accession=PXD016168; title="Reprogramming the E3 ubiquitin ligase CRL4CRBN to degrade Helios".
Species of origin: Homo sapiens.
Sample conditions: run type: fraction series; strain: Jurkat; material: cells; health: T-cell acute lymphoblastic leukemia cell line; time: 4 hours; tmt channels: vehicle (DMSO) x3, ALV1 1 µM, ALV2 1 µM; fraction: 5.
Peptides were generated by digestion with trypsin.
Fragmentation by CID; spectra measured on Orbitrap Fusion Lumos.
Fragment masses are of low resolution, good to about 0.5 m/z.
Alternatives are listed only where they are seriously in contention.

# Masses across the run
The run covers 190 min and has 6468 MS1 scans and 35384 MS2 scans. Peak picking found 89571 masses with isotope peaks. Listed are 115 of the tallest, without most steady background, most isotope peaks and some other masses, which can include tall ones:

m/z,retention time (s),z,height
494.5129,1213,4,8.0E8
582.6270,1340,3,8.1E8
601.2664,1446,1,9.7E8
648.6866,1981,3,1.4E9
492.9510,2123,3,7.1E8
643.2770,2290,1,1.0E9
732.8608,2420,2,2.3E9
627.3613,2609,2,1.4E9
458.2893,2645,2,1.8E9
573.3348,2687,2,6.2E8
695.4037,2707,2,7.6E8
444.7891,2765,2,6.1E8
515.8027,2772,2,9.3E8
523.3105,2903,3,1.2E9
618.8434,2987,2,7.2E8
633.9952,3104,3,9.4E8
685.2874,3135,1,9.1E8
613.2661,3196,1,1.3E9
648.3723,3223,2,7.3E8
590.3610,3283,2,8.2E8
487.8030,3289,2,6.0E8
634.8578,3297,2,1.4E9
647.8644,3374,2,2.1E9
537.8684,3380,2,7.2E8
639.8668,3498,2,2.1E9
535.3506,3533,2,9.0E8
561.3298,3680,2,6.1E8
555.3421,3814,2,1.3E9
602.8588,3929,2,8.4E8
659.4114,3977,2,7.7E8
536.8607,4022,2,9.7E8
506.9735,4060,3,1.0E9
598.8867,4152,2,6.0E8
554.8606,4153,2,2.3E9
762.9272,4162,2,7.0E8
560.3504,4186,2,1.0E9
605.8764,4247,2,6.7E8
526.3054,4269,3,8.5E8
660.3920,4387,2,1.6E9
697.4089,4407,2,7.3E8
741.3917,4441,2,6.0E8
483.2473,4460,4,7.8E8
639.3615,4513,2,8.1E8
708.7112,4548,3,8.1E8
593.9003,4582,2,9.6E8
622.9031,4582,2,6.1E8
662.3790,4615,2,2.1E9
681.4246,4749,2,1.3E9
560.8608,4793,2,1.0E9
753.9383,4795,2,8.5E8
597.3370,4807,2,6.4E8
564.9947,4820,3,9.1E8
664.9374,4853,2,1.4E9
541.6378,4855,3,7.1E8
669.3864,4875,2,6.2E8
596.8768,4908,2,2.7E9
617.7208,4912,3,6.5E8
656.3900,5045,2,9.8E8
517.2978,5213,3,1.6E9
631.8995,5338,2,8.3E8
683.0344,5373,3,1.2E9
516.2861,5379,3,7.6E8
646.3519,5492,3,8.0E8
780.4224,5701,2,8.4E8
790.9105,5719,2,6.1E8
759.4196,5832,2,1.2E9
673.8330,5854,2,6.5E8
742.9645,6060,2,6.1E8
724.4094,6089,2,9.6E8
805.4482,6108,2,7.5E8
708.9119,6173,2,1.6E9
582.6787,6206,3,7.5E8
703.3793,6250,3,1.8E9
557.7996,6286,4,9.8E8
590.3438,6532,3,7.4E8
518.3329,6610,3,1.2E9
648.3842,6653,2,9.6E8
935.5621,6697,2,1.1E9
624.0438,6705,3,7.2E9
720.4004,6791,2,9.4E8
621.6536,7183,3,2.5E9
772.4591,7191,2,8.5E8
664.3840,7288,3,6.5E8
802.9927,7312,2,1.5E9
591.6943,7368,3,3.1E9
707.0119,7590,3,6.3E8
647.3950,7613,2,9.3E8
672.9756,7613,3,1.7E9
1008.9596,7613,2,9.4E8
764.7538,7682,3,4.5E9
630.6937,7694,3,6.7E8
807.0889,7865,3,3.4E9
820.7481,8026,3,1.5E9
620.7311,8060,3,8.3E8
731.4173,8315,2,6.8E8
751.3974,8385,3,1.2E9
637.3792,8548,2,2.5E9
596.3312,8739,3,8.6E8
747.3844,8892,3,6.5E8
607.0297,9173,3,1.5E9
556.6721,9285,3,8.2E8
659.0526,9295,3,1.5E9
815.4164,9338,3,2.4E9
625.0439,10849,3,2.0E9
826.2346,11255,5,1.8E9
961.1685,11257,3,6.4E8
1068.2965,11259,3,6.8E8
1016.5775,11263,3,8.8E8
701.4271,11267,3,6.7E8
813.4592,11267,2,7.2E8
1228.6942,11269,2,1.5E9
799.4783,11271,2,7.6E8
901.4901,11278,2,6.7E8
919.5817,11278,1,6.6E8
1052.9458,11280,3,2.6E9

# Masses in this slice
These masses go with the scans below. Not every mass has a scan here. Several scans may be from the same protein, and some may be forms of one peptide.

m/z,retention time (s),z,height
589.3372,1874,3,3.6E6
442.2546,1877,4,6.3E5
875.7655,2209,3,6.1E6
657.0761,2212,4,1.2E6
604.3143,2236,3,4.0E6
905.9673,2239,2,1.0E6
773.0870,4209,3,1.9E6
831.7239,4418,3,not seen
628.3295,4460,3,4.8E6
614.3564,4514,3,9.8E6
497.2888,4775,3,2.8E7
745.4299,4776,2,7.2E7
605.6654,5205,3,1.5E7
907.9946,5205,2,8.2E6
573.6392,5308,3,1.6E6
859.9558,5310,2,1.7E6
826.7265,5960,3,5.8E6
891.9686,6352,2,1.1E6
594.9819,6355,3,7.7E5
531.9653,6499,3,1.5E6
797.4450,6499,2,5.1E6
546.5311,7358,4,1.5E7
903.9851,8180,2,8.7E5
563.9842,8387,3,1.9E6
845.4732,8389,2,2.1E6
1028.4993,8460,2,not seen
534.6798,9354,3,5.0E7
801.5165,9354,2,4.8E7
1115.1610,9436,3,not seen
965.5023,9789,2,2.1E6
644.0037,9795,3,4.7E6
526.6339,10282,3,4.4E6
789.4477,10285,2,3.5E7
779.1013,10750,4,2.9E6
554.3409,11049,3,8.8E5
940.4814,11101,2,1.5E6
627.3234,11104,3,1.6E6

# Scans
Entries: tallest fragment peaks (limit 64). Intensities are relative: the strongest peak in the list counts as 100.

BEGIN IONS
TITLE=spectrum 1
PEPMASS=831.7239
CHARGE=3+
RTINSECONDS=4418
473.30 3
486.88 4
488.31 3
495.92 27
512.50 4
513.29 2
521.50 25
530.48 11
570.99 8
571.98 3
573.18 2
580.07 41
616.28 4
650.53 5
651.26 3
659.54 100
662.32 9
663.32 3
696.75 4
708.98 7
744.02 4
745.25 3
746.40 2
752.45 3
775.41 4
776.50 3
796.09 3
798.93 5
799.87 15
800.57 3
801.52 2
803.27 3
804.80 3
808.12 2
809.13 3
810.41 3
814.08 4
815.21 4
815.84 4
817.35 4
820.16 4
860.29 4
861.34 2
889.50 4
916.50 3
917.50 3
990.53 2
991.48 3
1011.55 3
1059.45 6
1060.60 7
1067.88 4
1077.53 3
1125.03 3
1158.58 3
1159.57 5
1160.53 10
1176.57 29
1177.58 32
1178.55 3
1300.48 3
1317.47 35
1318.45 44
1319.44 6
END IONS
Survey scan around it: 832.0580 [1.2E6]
Suggested sequence: [TMT6plex]-DIGM[Oxidation]LNTSVPNDMDEQQNAR [99%]
Explained peaks: 488.31 -> y(4) | 495.92 -> b(7)^2 or y(8)^2 | 616.28 -> y(5) | 659.54 -> y(11)^2 | 662.32 -> b(4) | 663.32 -> b(4) M+1 | 708.98 -> y(12)^2 | 775.41 -> b(5) | 860.29 -> y(7) | 861.34 -> y(7) M+1 | 889.50 -> b(6) | 916.50 -> y(16)^2 | 990.53 -> b(7) | 991.48 -> y(8) | 1077.53 -> b(8) | 1158.58 -> b(9)-H2O | 1176.57 -> b(9) | 1317.47 -> y(11)

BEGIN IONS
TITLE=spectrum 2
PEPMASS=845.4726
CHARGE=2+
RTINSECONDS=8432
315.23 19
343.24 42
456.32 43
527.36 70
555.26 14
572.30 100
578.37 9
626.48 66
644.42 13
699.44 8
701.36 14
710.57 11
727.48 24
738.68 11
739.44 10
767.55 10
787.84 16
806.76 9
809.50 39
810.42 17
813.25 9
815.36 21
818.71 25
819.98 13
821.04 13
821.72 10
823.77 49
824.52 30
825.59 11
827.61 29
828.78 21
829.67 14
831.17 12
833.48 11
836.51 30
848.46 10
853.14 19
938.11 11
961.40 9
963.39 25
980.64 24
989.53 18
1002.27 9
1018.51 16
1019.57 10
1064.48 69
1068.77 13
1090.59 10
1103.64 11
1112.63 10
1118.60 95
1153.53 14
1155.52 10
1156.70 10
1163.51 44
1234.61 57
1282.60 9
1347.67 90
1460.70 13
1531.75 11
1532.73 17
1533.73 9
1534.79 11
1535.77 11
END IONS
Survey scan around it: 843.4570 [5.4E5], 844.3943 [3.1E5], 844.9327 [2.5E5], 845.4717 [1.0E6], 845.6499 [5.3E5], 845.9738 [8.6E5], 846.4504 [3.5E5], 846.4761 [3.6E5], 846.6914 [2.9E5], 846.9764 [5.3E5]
Suggested sequence: [TMT6plex]-ILAVTDFEPTQAR [99%]
Explained peaks: 315.23 -> a(1) | 343.24 -> b(1) | 456.32 -> b(2) | 527.36 -> b(3) | 555.26 -> y(5)-NH3 | 572.30 -> y(5) | 626.48 -> b(4) | 699.44 -> a(5) | 701.36 -> y(6) | 727.48 -> b(5) | 824.52 -> b(6)-H2O | 825.59 -> b(6)-H2O M+1 | 836.51 -> p-H2O^2 | 848.46 -> y(7) | 963.39 -> y(8) | 989.53 -> b(7) | 1064.48 -> y(9) | 1090.59 -> a(8) | 1118.60 -> b(8) | 1163.51 -> y(10) | 1234.61 -> y(11) | 1347.67 -> y(12)

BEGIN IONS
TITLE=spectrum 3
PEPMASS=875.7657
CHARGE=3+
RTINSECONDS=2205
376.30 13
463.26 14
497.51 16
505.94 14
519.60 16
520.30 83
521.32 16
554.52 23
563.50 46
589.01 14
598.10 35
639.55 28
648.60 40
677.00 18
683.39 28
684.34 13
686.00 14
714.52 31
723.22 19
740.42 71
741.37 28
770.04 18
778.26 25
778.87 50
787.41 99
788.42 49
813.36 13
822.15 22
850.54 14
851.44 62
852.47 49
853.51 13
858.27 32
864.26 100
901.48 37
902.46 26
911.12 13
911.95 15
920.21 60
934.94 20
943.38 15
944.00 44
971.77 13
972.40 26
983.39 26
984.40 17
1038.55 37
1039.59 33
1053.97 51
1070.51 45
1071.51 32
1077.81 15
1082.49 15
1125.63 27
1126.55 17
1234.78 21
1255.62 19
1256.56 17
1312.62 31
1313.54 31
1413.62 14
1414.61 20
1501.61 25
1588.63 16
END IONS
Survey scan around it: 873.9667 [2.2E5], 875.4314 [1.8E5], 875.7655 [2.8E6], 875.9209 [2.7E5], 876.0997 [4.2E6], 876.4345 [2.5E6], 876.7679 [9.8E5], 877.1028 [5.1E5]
Suggested sequence: [TMT6plex]-LESIDNHSSTGGQSDQGYGSK[TMT6plex] [99%]
Explained peaks: 376.30 -> y(1) | 463.26 -> y(2) | 520.30 -> y(3) | 521.32 -> y(3) M+1 | 563.50 -> b(8)^2 | 677.00 -> b(11)-H2O^2 | 683.39 -> y(4) | 684.34 -> y(4) M+1 | 686.00 -> b(11)^2 | 714.52 -> b(12)^2 | 740.42 -> y(5) | 741.37 -> y(5) M+1 | 778.87 -> b(13)^2 | 787.41 -> b(5) | 788.42 -> b(5) M+1 | 813.36 -> b(14)-NH3^2 or b(14)-H2O^2 | 822.15 -> b(14)^2 | 850.54 -> y(6)-H2O | 851.44 -> y(6)-NH3 | 901.48 -> b(6) | 902.46 -> b(6) M+1 | 911.12 -> y(16)-H2O^2 | 920.21 -> y(16)^2 | 943.38 -> b(16)^2 | 972.40 -> b(17)^2 | 983.39 -> y(7) | 984.40 -> y(7) M+1 | 1038.55 -> b(7) | 1053.97 -> b(18)^2 | 1070.51 -> y(8) | 1071.51 -> y(8) M+1 | 1077.81 -> y(19)^2 | 1082.49 -> b(19)^2 | 1125.63 -> b(8) or b(20)^2 | 1255.62 -> y(10) | 1256.56 -> y(10) M+1 | 1312.62 -> y(11) | 1313.54 -> y(11) M+1 | 1413.62 -> y(12)

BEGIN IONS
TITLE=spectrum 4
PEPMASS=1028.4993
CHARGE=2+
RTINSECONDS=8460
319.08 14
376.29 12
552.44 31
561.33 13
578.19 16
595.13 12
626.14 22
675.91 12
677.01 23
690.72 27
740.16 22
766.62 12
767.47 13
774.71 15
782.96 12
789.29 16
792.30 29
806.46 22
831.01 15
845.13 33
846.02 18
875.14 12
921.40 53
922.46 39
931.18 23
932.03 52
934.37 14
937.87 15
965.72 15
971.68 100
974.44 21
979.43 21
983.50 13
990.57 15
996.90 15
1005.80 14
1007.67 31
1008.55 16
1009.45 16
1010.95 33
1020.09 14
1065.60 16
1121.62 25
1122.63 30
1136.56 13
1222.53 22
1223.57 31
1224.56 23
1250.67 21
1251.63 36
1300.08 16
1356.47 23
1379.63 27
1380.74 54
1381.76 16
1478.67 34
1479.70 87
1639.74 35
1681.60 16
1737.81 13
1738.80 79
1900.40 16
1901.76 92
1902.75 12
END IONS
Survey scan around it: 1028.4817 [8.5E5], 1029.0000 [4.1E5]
Suggested sequence: [TMT6plex]-TYQGLESLEEVC[Carbamidomethyl]VYH [99%]
Explained peaks: 319.08 -> y(2) | 578.19 -> y(4) | 789.29 -> y(6)-NH3 | 792.30 -> b(5) | 806.46 -> y(6) | 921.40 -> b(6) | 922.46 -> b(6) M+1 | 1121.62 -> b(8) | 1222.53 -> a(9) | 1250.67 -> b(9) | 1379.63 -> b(10) | 1478.67 -> b(11) | 1737.81 -> b(13)

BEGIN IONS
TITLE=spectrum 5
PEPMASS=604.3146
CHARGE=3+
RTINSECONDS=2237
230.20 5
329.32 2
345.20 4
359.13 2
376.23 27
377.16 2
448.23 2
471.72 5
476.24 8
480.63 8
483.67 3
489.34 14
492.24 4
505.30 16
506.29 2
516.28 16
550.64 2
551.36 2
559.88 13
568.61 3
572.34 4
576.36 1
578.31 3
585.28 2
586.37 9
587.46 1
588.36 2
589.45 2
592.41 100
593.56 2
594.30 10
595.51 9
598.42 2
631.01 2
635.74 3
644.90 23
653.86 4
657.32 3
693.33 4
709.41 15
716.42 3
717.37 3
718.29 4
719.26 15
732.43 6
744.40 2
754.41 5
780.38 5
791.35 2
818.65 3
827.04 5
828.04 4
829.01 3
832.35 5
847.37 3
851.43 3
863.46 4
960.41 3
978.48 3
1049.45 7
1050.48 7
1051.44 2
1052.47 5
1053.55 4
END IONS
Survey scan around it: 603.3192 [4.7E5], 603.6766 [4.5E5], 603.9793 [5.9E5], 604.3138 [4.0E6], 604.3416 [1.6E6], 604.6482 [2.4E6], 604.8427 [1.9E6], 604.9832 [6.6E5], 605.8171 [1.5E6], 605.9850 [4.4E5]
Suggested sequence: [TMT6plex]-GSPC[Carbamidomethyl]DTLASSTEK[TMT6plex] [99%]
Explained peaks: 376.23 -> y(1) | 377.16 -> y(1) M+1 | 505.30 -> y(2) | 506.29 -> y(2) M+1 | 516.28 -> b(8)^2 | 559.88 -> b(9)^2 | 594.30 -> b(10)-H2O^2 | 644.90 -> b(11)-H2O^2 | 653.86 -> b(11)^2 | 693.33 -> y(4) | 709.41 -> b(12)-H2O^2 | 719.26 -> y(11)^2 | 780.38 -> y(5) | 847.37 -> b(6) | 851.43 -> y(6) | 960.41 -> b(7)

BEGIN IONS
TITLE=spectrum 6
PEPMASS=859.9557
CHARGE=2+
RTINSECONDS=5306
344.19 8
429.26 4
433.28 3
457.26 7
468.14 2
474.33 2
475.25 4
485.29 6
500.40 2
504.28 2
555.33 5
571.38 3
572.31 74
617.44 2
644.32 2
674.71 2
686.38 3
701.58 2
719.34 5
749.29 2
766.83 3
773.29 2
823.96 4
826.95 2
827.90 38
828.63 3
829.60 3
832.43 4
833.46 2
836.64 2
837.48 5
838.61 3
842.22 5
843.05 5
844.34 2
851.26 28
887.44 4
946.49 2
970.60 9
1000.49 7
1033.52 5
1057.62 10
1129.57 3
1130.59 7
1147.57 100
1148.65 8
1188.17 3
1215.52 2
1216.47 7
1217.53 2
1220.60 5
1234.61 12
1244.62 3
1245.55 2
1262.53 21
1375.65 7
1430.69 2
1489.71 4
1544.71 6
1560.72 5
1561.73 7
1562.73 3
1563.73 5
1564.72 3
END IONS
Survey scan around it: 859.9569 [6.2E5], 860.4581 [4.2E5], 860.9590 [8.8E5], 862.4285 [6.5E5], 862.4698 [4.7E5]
Suggested sequence: [TMT6plex]-NLNN[Deamidated]SNLFSPVNR [98%]
Explained peaks: 344.19 -> b(1) | 429.26 -> a(2) | 457.26 -> b(2) | 468.14 -> y(4)-NH3 | 485.29 -> y(4) | 555.33 -> y(5)-NH3 | 571.38 -> b(3) | 572.31 -> y(5) | 686.38 -> b(4) | 719.34 -> y(6) | 773.29 -> b(5) | 832.43 -> y(7) | 833.46 -> y(7) M+1 | 851.26 -> p-H2O^2 | 887.44 -> b(6) | 946.49 -> y(8) | 1000.49 -> b(7) | 1033.52 -> y(9) | 1129.57 -> b(8)-H2O | 1147.57 -> b(8) | 1234.61 -> b(9) | 1244.62 -> y(11)-H2O | 1262.53 -> y(11) | 1375.65 -> y(12) | 1430.69 -> b(11) | 1544.71 -> b(12)

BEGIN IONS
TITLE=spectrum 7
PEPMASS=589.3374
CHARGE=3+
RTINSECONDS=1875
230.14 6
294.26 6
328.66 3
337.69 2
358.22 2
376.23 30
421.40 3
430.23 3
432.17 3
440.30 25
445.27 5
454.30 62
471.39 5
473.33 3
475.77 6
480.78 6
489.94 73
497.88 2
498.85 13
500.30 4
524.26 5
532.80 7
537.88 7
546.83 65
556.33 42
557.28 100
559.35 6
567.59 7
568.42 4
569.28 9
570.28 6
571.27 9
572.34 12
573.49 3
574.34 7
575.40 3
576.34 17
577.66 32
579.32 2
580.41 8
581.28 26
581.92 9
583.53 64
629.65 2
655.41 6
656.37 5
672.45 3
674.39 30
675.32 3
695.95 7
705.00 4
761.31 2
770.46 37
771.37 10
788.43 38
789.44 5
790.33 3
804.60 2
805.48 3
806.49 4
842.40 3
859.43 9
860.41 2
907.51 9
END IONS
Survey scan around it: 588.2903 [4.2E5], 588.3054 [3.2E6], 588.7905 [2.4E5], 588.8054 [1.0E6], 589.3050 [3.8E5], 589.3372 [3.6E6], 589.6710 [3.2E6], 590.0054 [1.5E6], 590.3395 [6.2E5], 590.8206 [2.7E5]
Suggested sequence: [TMT6plex]-QLLADHANSPNK[TMT6plex] [99%]
Explained peaks: 376.23 -> y(1) | 430.23 -> y(6)^2 | 454.30 -> b(6)^2 | 471.39 -> b(2) | 489.94 -> b(7)^2 | 498.85 -> y(7)^2 | 546.83 -> b(8)^2 | 556.33 -> y(8)^2 or a(3) | 569.28 -> y(3)-H2O | 581.28 -> b(9)-H2O^2 | 583.53 -> p-H2O^3 | 655.41 -> b(4) | 674.39 -> y(4) | 675.32 -> y(4) M+1 | 705.00 -> y(11)^2 | 770.46 -> b(5) | 788.43 -> y(5) | 789.44 -> y(5) M+1 | 859.43 -> y(6) | 860.41 -> y(6) M+1 | 907.51 -> b(6)

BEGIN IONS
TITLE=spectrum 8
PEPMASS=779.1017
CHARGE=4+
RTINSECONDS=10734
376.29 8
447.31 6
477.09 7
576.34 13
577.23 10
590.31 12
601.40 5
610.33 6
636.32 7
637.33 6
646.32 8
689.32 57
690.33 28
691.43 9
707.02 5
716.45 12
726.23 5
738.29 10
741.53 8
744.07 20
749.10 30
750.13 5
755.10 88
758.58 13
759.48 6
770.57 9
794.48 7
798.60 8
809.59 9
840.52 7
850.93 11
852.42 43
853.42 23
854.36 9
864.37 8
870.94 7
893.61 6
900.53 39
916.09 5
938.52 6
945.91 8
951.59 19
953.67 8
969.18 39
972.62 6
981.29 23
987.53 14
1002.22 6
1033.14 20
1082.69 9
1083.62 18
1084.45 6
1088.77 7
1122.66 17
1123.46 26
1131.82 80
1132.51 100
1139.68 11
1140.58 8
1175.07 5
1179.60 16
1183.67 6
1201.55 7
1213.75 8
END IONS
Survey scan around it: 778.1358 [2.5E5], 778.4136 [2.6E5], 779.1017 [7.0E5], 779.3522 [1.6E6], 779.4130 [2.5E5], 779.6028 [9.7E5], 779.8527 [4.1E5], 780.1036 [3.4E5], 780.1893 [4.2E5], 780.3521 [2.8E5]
Suggested sequence: [TMT6plex]-WC[Carbamidomethyl]IYPTYDYTHC[Carbamidomethyl]LC[Carbamidomethyl]DSIEHITH [98%]
Explained peaks: 576.34 -> b(2) | 636.32 -> y(5) | 689.32 -> b(3) | 690.33 -> b(3) M+1 | 749.10 -> y(6) | 750.13 -> y(6) M+1 | 755.10 -> y(18)^3 | 852.42 -> b(4) | 853.42 -> b(4) M+1 | 893.61 -> y(14)^2 | 900.53 -> y(21)^3 | 951.59 -> y(8) | 1002.22 -> b(13)^2 | 1122.66 -> y(18)-H2O^2 | 1131.82 -> y(18)^2 | 1139.68 -> b(15)^2

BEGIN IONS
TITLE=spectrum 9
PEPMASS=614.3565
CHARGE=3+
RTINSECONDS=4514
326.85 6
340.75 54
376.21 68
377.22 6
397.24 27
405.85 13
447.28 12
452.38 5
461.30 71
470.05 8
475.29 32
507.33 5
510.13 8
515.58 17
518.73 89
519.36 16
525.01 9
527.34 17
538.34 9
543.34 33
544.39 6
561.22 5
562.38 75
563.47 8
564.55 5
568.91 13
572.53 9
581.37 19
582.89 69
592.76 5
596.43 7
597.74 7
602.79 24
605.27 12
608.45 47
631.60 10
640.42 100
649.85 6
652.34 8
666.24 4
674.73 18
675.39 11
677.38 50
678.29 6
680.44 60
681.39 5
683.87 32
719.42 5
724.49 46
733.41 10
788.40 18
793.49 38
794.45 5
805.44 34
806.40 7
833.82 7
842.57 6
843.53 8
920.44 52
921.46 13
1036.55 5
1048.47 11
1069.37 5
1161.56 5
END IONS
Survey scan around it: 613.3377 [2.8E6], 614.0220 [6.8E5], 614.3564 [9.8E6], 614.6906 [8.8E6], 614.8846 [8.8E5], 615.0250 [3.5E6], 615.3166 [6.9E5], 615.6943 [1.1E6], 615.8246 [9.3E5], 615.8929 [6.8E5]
Suggested sequence: [TMT6plex]-LSLHLQDQDSVK[TMT6plex] [99%]
Explained peaks: 340.75 -> b(4)^2 | 376.21 -> y(1) | 377.22 -> y(1) M+1 | 397.24 -> b(5)^2 | 475.29 -> y(2) | 518.73 -> b(7)^2 | 525.01 -> y(7)^2 | 543.34 -> b(3) | 562.38 -> y(3) | 563.47 -> y(3) M+1 | 572.53 -> y(8)-H2O^2 | 581.37 -> y(8)^2 | 582.89 -> b(8)^2 | 608.45 -> p-H2O^3 | 631.60 -> b(9)-H2O^2 | 640.42 -> b(9)^2 | 649.85 -> y(9)^2 | 677.38 -> y(4) | 678.29 -> y(4) M+1 | 680.44 -> b(4) | 681.39 -> b(4) M+1 | 683.87 -> b(10)^2 | 724.49 -> b(11)-H2O^2 | 733.41 -> b(11)^2 | 788.40 -> y(5)-NH3 | 793.49 -> b(5) | 794.45 -> b(5) M+1 | 805.44 -> y(5) | 806.40 -> y(5) M+1 | 920.44 -> y(6) | 1036.55 -> b(7) | 1048.47 -> y(7) | 1161.56 -> y(8)

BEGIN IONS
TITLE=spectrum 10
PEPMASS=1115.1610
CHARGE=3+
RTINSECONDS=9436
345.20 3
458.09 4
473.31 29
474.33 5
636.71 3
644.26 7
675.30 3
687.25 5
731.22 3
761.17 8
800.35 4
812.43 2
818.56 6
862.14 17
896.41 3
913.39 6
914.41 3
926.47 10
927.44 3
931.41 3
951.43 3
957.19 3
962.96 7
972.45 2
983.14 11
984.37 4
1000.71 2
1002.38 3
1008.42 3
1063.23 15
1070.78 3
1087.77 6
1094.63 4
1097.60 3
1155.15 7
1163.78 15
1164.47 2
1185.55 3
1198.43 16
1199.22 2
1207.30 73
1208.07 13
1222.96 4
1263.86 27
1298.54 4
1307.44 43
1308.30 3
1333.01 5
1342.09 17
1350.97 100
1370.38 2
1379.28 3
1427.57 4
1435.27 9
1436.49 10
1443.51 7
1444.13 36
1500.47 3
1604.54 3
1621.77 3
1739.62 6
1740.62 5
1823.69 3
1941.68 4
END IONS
Suggested sequence: NDDLWSSLSNSC[Carbamidomethyl]LESDFTSGGVC[Carbamidomethyl]HSDPK[TMT6plex] [99%]
Explained peaks: 345.20 -> b(3) | 458.09 -> b(4) | 473.31 -> y(2) | 474.33 -> y(2) M+1 | 644.26 -> b(5) | 675.30 -> y(4) | 731.22 -> b(6) | 761.17 -> y(12)^2 | 800.35 -> b(7)-H2O | 812.43 -> y(5) | 862.14 -> y(14)^2 | 913.39 -> b(8)-H2O | 926.47 -> y(15)^2 | 931.41 -> b(8) | 962.96 -> y(24)^3 | 972.45 -> y(6) | 983.14 -> y(16)^2 | 1063.23 -> y(17)^2 | 1097.60 -> y(18)-H2O^2 | 1163.78 -> y(19)^2 | 1185.55 -> y(9) | 1198.43 -> y(20)-H2O^2 or y(20)-NH3^2 | 1207.30 -> y(20)^2 | 1263.86 -> y(21)^2 | 1307.44 -> y(22)^2 | 1342.09 -> y(23)-NH3^2 or y(23)-H2O^2 | 1350.97 -> y(23)^2 | 1436.49 -> b(26)^2 | 1444.13 -> y(24)^2 | 1500.47 -> y(25)^2 | 1621.77 -> b(14) | 1823.69 -> b(16)

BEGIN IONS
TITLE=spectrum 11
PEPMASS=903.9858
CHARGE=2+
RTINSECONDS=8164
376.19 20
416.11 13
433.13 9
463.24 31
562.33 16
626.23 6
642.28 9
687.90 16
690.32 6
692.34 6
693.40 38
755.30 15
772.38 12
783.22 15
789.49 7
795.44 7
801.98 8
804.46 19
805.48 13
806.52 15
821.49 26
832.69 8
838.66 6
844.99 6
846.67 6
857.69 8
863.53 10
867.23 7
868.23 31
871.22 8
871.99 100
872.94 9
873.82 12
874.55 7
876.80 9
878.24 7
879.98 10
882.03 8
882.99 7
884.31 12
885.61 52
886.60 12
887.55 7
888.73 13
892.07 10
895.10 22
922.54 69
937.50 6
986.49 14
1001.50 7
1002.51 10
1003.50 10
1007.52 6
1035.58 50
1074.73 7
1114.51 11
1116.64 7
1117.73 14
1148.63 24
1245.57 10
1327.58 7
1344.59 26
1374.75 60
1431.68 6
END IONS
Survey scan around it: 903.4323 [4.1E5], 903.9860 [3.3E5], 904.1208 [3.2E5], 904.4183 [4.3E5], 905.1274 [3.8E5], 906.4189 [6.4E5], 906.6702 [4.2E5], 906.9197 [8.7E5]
Suggested sequence: FGGGNPELLTQMVSK[TMT6plex] [99%]
Explained peaks: 376.19 -> y(1) | 416.11 -> b(5)-NH3 | 433.13 -> b(5) | 463.24 -> y(2) | 562.33 -> y(3) | 642.28 -> b(7)-NH3 | 687.90 -> y(10)^2 | 693.40 -> y(4) | 755.30 -> b(8)-NH3 | 772.38 -> b(8) | 801.98 -> y(13)^2 | 804.46 -> y(5)-NH3 | 805.48 -> y(5)-NH3 M+1 | 821.49 -> y(5) | 885.61 -> b(9) | 886.60 -> b(9) M+1 | 895.10 -> p-H2O^2 | 922.54 -> y(6) | 986.49 -> b(10) | 1035.58 -> y(7) | 1114.51 -> b(11) | 1148.63 -> y(8) | 1245.57 -> b(12) | 1327.58 -> b(13)-NH3 | 1344.59 -> b(13) | 1374.75 -> y(10) | 1431.68 -> b(14)

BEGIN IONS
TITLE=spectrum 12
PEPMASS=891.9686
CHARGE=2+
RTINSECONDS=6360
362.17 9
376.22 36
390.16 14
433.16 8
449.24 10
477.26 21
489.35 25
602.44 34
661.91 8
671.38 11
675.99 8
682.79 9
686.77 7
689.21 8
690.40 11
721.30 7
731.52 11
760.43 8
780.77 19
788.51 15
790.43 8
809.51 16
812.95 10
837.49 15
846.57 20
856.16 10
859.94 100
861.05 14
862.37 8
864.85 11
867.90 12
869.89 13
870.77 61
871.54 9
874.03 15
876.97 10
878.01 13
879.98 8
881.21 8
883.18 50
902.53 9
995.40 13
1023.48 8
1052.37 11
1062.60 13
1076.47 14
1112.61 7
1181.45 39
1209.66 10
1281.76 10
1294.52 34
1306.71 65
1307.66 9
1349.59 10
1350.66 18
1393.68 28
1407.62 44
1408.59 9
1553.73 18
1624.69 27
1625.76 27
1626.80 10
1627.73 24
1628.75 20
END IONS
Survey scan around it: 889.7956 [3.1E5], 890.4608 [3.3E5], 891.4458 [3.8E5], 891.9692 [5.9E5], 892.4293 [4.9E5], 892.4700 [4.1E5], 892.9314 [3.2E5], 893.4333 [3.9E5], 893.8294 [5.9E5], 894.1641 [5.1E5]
Suggested sequence: [TMT6plex]-C[Carbamidomethyl]SPFC[Carbamidomethyl]NGEILK[TMT6plex] [99%]
Explained peaks: 362.17 -> a(1) | 376.22 -> y(1) | 390.16 -> b(1) | 449.24 -> a(2) | 477.26 -> b(2) | 489.35 -> y(2) | 602.44 -> y(3) | 721.30 -> b(4) | 731.52 -> y(4) | 788.51 -> y(5) | 883.18 -> p-H2O^2 | 902.53 -> y(6) | 995.40 -> b(6) | 1052.37 -> b(7) | 1062.60 -> y(7) | 1181.45 -> b(8) | 1209.66 -> y(8) | 1294.52 -> b(9) | 1306.71 -> y(9) | 1307.66 -> y(9) M+1 | 1393.68 -> y(10) | 1407.62 -> b(10) | 1408.59 -> b(10) M+1

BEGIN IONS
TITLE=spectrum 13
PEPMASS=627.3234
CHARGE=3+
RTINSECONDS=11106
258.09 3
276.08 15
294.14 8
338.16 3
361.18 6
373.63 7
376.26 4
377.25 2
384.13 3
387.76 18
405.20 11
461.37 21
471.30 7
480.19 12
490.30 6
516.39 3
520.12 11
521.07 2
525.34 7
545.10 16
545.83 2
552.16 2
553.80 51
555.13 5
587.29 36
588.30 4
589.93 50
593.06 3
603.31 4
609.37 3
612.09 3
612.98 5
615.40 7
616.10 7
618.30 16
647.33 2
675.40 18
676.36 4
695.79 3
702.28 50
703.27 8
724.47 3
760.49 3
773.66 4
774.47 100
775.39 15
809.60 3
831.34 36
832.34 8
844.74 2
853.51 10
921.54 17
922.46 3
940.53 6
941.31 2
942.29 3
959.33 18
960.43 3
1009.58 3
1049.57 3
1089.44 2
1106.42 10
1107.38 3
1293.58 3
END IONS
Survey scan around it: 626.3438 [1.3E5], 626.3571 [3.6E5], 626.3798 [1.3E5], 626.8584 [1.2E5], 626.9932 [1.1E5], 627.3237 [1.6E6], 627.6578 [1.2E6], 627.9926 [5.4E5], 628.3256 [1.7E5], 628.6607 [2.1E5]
Suggested sequence: [TMT6plex]-FLQGVFQEDPEWR [99%]
Explained peaks: 294.14 -> y(4)^2 | 361.18 -> y(2) | 387.76 -> b(5)^2 | 461.37 -> b(6)^2 | 480.19 -> y(7)^2 | 516.39 -> b(7)-H2O^2 | 525.34 -> b(7)^2 | 553.80 -> y(8)^2 | 587.29 -> y(4) | 588.30 -> y(4) M+1 | 589.93 -> b(8)^2 | 603.31 -> y(9)^2 | 618.30 -> b(3) | 675.40 -> b(4) | 676.36 -> b(4) M+1 | 702.28 -> y(5) | 703.27 -> y(5) M+1 | 760.49 -> b(11)^2 | 774.47 -> b(5) | 775.39 -> b(5) M+1 | 831.34 -> y(6) | 832.34 -> y(6) M+1 | 853.51 -> b(12)^2 | 921.54 -> b(6) | 922.46 -> b(6) M+1 | 959.33 -> y(7) | 960.43 -> y(7) M+1 | 1049.57 -> b(7) | 1089.44 -> y(8)-NH3 | 1106.42 -> y(8) | 1107.38 -> y(8) M+1 | 1293.58 -> b(9)

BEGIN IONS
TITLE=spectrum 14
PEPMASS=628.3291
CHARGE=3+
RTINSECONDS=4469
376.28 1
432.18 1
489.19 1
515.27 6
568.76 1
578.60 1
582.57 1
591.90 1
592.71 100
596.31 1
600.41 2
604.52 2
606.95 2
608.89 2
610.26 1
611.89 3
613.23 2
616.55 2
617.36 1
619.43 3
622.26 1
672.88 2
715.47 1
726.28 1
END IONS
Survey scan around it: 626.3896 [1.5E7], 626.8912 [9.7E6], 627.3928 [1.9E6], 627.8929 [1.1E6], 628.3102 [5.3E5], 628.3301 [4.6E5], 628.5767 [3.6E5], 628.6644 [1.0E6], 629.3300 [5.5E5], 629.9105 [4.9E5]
Suggested sequence: unassigned

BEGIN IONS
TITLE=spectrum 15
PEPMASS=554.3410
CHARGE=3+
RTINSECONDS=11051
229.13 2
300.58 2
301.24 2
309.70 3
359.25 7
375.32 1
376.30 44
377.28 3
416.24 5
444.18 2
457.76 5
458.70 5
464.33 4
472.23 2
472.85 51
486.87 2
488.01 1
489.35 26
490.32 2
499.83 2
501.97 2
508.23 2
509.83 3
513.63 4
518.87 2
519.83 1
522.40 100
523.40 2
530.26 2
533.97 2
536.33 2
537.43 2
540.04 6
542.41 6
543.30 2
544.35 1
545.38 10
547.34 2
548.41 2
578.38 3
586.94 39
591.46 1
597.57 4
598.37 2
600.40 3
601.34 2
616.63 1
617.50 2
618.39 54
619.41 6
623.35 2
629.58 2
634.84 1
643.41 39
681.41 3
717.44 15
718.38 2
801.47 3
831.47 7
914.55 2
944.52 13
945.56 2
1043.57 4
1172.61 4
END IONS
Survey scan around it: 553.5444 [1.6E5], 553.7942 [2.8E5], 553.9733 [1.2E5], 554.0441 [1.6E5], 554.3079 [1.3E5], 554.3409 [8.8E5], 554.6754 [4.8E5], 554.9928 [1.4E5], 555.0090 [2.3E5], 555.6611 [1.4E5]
Suggested sequence: [TMT6plex]-TLLC[Carbamidomethyl]NLVEIK[TMT6plex] [99%]
Explained peaks: 309.70 -> y(3)^2 | 376.30 -> y(1) | 377.28 -> y(1) M+1 | 472.85 -> y(6)^2 or b(6)^2 | 489.35 -> y(2) | 490.32 -> y(2) M+1 | 522.40 -> b(7)^2 | 586.94 -> b(8)^2 | 618.39 -> y(3) | 619.41 -> y(3) M+1 | 643.41 -> b(9)^2 | 717.44 -> y(4) or b(4) | 831.47 -> b(5) | 944.52 -> b(6) or y(6) | 1043.57 -> b(7) | 1172.61 -> b(8)

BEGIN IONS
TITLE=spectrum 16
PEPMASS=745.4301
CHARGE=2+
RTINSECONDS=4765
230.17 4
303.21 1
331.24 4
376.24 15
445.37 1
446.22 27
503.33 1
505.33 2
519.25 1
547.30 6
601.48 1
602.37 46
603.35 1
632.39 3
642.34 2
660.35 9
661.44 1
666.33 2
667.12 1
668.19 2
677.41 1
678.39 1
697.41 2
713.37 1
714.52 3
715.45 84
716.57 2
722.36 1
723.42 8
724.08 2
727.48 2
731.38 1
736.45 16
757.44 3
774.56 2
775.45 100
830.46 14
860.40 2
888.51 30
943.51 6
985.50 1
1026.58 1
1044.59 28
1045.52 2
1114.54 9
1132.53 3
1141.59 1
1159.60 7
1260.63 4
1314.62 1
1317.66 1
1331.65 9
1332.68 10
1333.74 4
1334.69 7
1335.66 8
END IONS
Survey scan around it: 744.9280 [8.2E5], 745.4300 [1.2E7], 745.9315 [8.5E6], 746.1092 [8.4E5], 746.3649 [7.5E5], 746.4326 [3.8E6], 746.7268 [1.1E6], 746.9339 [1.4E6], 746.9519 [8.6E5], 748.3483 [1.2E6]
Suggested sequence: [TMT6plex]-TDTLDLPEK[TMT6plex] [99%]
Explained peaks: 331.24 -> b(1) | 376.24 -> y(1) | 446.22 -> b(2) | 505.33 -> y(2) | 547.30 -> b(3) | 602.37 -> y(3) | 603.35 -> y(3) M+1 | 632.39 -> a(4) | 660.35 -> b(4) | 661.44 -> b(4) M+1 | 715.45 -> y(4) | 716.57 -> y(4) M+1 | 736.45 -> p-H2O^2 | 757.44 -> b(5)-H2O | 775.45 -> b(5) | 830.46 -> y(5) | 888.51 -> b(6) | 943.51 -> y(6) | 985.50 -> b(7) | 1044.59 -> y(7) | 1045.52 -> y(7) M+1 | 1114.54 -> b(8) | 1159.60 -> y(8)

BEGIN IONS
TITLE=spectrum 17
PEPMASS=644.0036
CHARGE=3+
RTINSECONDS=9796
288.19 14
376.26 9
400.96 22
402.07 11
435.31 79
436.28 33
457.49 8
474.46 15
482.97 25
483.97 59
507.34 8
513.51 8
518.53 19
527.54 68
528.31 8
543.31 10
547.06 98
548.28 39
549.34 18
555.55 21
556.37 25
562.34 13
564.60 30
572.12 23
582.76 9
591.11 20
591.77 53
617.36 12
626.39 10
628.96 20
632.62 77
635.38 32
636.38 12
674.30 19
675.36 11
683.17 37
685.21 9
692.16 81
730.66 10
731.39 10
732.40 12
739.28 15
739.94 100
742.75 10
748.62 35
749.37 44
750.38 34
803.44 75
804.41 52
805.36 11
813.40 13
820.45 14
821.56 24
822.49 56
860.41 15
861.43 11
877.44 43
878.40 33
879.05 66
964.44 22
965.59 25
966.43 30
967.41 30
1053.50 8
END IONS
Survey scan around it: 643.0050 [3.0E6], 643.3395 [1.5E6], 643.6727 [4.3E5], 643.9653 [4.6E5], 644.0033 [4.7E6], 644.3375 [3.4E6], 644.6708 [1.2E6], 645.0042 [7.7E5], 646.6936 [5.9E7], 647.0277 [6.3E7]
Suggested sequence: [TMT6plex]-IAEMEYSGANSIFLR [99%]
Explained peaks: 288.19 -> y(2) | 435.31 -> y(3) | 482.97 -> y(9)^2 | 527.54 -> b(7)^2 | 543.31 -> b(3) | 548.28 -> y(4) | 549.34 -> y(4) M+1 | 564.60 -> y(10)^2 | 591.77 -> b(9)^2 | 617.36 -> y(5)-H2O | 628.96 -> y(11)^2 | 635.38 -> y(5) | 636.38 -> y(5) M+1 | 674.30 -> b(4) | 692.16 -> b(11)^2 | 731.39 -> y(6)-H2O | 732.40 -> y(6)-NH3 | 739.28 -> b(12)-H2O^2 | 748.62 -> b(12)^2 | 749.37 -> y(6) | 803.44 -> b(5) | 820.45 -> y(7) | 860.41 -> y(8)-NH3 | 877.44 -> y(8) | 964.44 -> y(9) | 966.43 -> b(6) | 1053.50 -> b(7)

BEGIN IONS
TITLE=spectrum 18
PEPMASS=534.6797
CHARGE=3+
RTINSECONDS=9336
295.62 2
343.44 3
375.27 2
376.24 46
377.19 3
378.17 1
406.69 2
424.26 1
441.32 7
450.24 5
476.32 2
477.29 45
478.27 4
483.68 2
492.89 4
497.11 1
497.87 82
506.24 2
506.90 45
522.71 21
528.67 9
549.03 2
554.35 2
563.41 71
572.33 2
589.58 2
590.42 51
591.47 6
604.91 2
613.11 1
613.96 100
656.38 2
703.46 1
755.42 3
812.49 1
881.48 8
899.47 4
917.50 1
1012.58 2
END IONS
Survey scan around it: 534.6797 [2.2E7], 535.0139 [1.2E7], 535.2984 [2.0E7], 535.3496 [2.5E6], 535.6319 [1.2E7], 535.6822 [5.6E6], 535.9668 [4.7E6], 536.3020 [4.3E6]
Suggested sequence: [TMT6plex]-EAIIVGSIITK[TMT6plex] [99%]
Explained peaks: 376.24 -> y(1) | 377.19 -> y(1) M+1 | 406.69 -> b(6)^2 | 441.32 -> b(7)-H2O^2 | 450.24 -> b(7)^2 | 477.29 -> y(2) | 478.27 -> y(2) M+1 | 497.87 -> b(8)-H2O^2 | 506.90 -> b(8)^2 | 528.67 -> p-H2O^3 | 563.41 -> b(9)^2 | 572.33 -> y(3)-H2O | 590.42 -> y(3) | 591.47 -> y(3) M+1 | 604.91 -> b(10)-H2O^2 | 613.96 -> b(10)^2 | 656.38 -> b(4) | 703.46 -> y(4) | 755.42 -> b(5) | 812.49 -> b(6) | 881.48 -> b(7)-H2O | 899.47 -> b(7) | 1012.58 -> b(8)

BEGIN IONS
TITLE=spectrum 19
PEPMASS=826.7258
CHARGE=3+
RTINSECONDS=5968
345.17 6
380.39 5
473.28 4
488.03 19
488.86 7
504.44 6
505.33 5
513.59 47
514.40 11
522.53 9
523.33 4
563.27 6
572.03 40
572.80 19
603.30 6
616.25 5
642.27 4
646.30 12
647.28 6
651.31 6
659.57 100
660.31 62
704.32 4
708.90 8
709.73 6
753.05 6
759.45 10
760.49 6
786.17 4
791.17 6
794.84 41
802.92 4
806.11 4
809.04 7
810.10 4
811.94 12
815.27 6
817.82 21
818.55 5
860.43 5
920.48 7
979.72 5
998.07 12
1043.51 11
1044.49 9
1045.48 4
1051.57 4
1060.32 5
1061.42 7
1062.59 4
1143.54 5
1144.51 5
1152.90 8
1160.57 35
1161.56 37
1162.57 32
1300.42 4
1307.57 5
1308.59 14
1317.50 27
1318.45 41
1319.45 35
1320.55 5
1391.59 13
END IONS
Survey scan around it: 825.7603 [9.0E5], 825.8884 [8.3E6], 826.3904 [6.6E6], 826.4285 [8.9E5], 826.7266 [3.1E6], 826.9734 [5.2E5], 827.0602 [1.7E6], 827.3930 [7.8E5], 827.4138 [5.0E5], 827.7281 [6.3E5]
Suggested sequence: [TMT6plex]-DIGMLNTSVPNDMDEQQNAR via the M+1 peak [85%]
Explained peaks: 345.17 -> b(1) | 488.03 -> y(4) or b(7)^2 | 616.25 -> y(5) | 646.30 -> b(4) | 647.28 -> b(4) M+1 | 659.57 -> y(11)^2 | 708.90 -> y(12)^2 | 759.45 -> b(5) | 760.49 -> b(5) M+1 | 802.92 -> y(14)^2 | 860.43 -> y(7) | 1043.51 -> b(8)-H2O | 1061.42 -> b(8) | 1062.59 -> b(8) M+1 | 1160.57 -> b(9) | 1317.50 -> y(11)

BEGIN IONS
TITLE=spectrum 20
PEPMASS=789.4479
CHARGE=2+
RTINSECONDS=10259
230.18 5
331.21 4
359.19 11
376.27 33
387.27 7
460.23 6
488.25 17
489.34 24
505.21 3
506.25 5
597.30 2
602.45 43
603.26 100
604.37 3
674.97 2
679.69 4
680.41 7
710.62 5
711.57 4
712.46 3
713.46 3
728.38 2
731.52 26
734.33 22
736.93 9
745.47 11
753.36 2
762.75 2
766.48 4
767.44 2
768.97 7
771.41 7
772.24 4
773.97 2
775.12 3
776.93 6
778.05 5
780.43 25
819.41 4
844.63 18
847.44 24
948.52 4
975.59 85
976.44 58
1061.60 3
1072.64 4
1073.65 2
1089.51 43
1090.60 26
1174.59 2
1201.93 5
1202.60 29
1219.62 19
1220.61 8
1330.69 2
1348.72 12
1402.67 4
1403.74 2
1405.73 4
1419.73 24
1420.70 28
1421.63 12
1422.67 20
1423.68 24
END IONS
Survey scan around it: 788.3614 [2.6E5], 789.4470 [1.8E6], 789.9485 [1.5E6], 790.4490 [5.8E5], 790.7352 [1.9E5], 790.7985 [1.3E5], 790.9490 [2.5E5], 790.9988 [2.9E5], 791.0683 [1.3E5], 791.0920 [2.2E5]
Suggested sequence: [TMT6plex]-EEDMLELLK[TMT6plex] [99%]
Explained peaks: 331.21 -> a(1) | 359.19 -> b(1) | 376.27 -> y(1) | 460.23 -> a(2) | 488.25 -> b(2) | 489.34 -> y(2) | 602.45 -> y(3) | 603.26 -> b(3) | 604.37 -> b(3) M+1 | 713.46 -> y(4)-H2O | 731.52 -> y(4) | 734.33 -> b(4) | 780.43 -> p-H2O^2 | 819.41 -> a(5) | 844.63 -> y(5) | 847.44 -> b(5) | 948.52 -> a(6) | 975.59 -> y(6) | 1061.60 -> a(7) | 1072.64 -> y(7)-H2O | 1089.51 -> b(7) | 1090.60 -> y(7) | 1174.59 -> a(8) | 1202.60 -> b(8) | 1219.62 -> y(8) | 1220.61 -> y(8) M+1

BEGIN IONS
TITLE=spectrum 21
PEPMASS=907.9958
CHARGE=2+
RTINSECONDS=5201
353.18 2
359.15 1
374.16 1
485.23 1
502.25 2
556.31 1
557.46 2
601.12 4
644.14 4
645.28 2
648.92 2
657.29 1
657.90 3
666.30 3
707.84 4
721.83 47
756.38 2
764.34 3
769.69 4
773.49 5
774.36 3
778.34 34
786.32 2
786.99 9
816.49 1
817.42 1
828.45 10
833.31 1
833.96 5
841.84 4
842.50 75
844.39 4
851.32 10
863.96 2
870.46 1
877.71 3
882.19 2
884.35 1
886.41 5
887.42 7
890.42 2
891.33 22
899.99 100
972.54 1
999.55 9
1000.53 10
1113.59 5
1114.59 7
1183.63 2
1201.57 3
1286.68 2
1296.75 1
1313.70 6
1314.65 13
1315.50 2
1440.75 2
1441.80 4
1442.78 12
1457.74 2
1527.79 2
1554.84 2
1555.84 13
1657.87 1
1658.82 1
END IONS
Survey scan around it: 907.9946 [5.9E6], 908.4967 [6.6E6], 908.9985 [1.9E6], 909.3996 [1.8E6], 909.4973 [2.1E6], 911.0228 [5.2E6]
Suggested sequence: [TMT6plex]-EREEIINSLQLQN [99%]
Explained peaks: 359.15 -> b(1) | 374.16 -> y(3) | 502.25 -> y(4) | 557.46 -> b(7)^2 | 721.83 -> b(10)^2 | 756.38 -> b(4)-NH3 | 773.49 -> b(4) | 774.36 -> b(4) M+1 | 778.34 -> b(11)^2 | 886.41 -> b(5) | 999.55 -> b(6) | 1113.59 -> b(7) | 1313.70 -> b(9) | 1441.80 -> b(10) | 1554.84 -> b(11)

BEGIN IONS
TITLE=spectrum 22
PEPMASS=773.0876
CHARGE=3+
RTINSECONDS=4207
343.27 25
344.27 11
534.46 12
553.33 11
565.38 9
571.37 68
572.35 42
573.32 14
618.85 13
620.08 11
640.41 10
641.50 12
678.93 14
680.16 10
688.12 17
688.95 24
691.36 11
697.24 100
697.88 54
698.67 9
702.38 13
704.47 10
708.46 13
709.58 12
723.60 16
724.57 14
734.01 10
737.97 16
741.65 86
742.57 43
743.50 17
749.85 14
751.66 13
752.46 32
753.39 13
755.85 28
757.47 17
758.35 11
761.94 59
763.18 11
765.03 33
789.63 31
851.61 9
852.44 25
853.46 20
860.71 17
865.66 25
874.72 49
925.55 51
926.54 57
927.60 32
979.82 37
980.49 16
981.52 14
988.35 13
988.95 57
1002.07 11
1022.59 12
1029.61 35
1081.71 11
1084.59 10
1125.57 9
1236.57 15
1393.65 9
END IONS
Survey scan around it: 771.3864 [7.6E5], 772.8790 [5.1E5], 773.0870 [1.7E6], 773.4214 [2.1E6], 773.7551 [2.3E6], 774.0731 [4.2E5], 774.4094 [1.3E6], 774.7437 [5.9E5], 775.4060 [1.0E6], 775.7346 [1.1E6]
Suggested sequence: [TMT6plex]-LPLSTPSPGNGSQGSHPLVSR [99%]
Explained peaks: 343.27 -> b(1) | 534.46 -> y(10)^2 | 553.33 -> b(3) or y(5)-H2O | 571.37 -> y(5) | 640.41 -> b(4) | 691.36 -> y(6)-NH3 | 697.24 -> y(14)^2 | 708.46 -> y(6) | 761.94 -> b(14)^2 | 852.44 -> y(8) | 925.55 -> b(7) | 980.49 -> y(9) | 988.35 -> y(20)^2 | 1022.59 -> b(8)

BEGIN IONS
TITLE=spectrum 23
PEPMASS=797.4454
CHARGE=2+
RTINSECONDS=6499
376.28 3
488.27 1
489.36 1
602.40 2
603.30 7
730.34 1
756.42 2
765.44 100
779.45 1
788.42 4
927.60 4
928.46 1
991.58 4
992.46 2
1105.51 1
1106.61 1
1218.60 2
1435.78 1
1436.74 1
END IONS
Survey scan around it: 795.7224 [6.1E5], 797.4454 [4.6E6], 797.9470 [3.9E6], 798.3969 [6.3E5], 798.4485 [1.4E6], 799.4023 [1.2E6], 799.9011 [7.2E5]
Relative to scan 20, this peptide measures about 15.99 Da heavier. Shared peaks include scan 20's b(2), b(3), y(1), y(2) and y(3). Moved by the same mass: that scan's b(7) to 1105.51, y(6) to 991.58.
Suggested sequence: [TMT6plex]-EEDM[Oxidation]LELLK[TMT6plex] [99%]
Explained peaks: 376.28 -> y(1) | 488.27 -> b(2) | 489.36 -> y(2) | 602.40 -> y(3) | 603.30 -> b(3) | 788.42 -> p-H2O^2 | 991.58 -> y(6) | 992.46 -> b(6) | 1105.51 -> b(7)

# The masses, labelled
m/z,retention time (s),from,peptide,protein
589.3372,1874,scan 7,[TMT6plex]-QLLADHANSPNK[TMT6plex],HADHA
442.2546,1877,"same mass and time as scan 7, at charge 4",[TMT6plex]-QLLADHANSPNK[TMT6plex],HADHA
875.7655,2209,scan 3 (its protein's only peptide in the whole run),[TMT6plex]-LESIDNHSSTGGQSDQGYGSK[TMT6plex],DENND4C (rests on one peptide)
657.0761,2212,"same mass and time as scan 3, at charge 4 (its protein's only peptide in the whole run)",[TMT6plex]-LESIDNHSSTGGQSDQGYGSK[TMT6plex],DENND4C (rests on one peptide)
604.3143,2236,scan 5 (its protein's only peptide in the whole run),[TMT6plex]-GSPC[Carbamidomethyl]DTLASSTEK[TMT6plex],NCOA1 (rests on one peptide)
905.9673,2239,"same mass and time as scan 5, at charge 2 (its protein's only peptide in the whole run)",[TMT6plex]-GSPC[Carbamidomethyl]DTLASSTEK[TMT6plex],NCOA1 (rests on one peptide)
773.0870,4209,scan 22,[TMT6plex]-LPLSTPSPGNGSQGSHPLVSR,UBN2
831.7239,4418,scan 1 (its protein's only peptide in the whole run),[TMT6plex]-DIGM[Oxidation]LNTSVPNDMDEQQNAR,FBXO30 (rests on one peptide)
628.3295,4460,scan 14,no label,-
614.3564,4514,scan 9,[TMT6plex]-LSLHLQDQDSVK[TMT6plex],DHX57
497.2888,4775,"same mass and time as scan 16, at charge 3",[TMT6plex]-TDTLDLPEK[TMT6plex],ERAP2
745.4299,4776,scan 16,[TMT6plex]-TDTLDLPEK[TMT6plex],ERAP2
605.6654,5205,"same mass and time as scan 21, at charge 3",[TMT6plex]-EREEIINSLQLQN,CMTR2
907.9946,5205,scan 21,[TMT6plex]-EREEIINSLQLQN,CMTR2
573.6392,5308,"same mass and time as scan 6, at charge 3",[TMT6plex]-NLNN[Deamidated]SNLFSPVNR,NUP98
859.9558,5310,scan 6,[TMT6plex]-NLNN[Deamidated]SNLFSPVNR,NUP98
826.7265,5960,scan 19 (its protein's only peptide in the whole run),[TMT6plex]-DIGMLNTSVPNDMDEQQNAR via the M+1 peak,FBXO30 (rests on one peptide)
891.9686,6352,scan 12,[TMT6plex]-C[Carbamidomethyl]SPFC[Carbamidomethyl]NGEILK[TMT6plex],CMTR2
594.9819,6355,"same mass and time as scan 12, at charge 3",[TMT6plex]-C[Carbamidomethyl]SPFC[Carbamidomethyl]NGEILK[TMT6plex],CMTR2
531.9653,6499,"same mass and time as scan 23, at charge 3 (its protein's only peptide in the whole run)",[TMT6plex]-EEDM[Oxidation]LELLK[TMT6plex],GTF2E1 (rests on one peptide)
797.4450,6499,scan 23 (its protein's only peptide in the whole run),[TMT6plex]-EEDM[Oxidation]LELLK[TMT6plex],GTF2E1 (rests on one peptide)
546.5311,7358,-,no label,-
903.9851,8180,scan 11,FGGGNPELLTQMVSK[TMT6plex],HADHA
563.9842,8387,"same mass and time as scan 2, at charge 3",[TMT6plex]-ILAVTDFEPTQAR,ERAP2
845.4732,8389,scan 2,[TMT6plex]-ILAVTDFEPTQAR,ERAP2
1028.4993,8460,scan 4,[TMT6plex]-TYQGLESLEEVC[Carbamidomethyl]VYH,CHORDC1
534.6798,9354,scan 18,[TMT6plex]-EAIIVGSIITK[TMT6plex],BYSL
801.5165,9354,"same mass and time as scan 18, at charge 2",[TMT6plex]-EAIIVGSIITK[TMT6plex],BYSL
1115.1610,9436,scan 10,NDDLWSSLSNSC[Carbamidomethyl]LESDFTSGGVC[Carbamidomethyl]HSDPK[TMT6plex],ERAP2
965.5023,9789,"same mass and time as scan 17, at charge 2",[TMT6plex]-IAEMEYSGANSIFLR,BYSL
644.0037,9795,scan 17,[TMT6plex]-IAEMEYSGANSIFLR,BYSL
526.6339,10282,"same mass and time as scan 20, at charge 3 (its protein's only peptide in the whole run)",[TMT6plex]-EEDMLELLK[TMT6plex],GTF2E1 (rests on one peptide)
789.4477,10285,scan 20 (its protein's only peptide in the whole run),[TMT6plex]-EEDMLELLK[TMT6plex],GTF2E1 (rests on one peptide)
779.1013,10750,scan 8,[TMT6plex]-WC[Carbamidomethyl]IYPTYDYTHC[Carbamidomethyl]LC[Carbamidomethyl]DSIEHITH,QARS1
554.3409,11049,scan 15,[TMT6plex]-TLLC[Carbamidomethyl]NLVEIK[TMT6plex],UBN2
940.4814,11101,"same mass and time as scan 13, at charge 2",[TMT6plex]-FLQGVFQEDPEWR,ERAP2
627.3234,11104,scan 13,[TMT6plex]-FLQGVFQEDPEWR,ERAP2

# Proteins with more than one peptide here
- Scans 2, 10, 13 and 16: 4 peptides of Endoplasmic reticulum aminopeptidase 2 (ERAP2, Q6P179). These scans cover residues 193-205, 492-519, 566-578 and 609-617 of its 960 residues.
- Scans 7 and 11: 2 peptides of Trifunctional enzyme subunit alpha, mitochondrial (HADHA, P40939). These scans cover residues 611-625 and 748-759 of its 763 residues.
- Scans 12 and 21: 2 peptides of Cap-specific mRNA (nucleoside-2'-O-)-methyltransferase 2 (CMTR2, Q8IYT2). These scans cover residues 507-517 and 758-770 of its 770 residues.
- Scans 15 and 22: 2 peptides of Ubinuclein-2 (UBN2, Q6ZU65). These scans cover residues 611-620 and 982-1002 of its 1347 residues.
- Scans 17 and 18: 2 peptides of Bystin (BYSL, Q13895). These scans cover residues 304-314 and 329-343 of its 437 residues.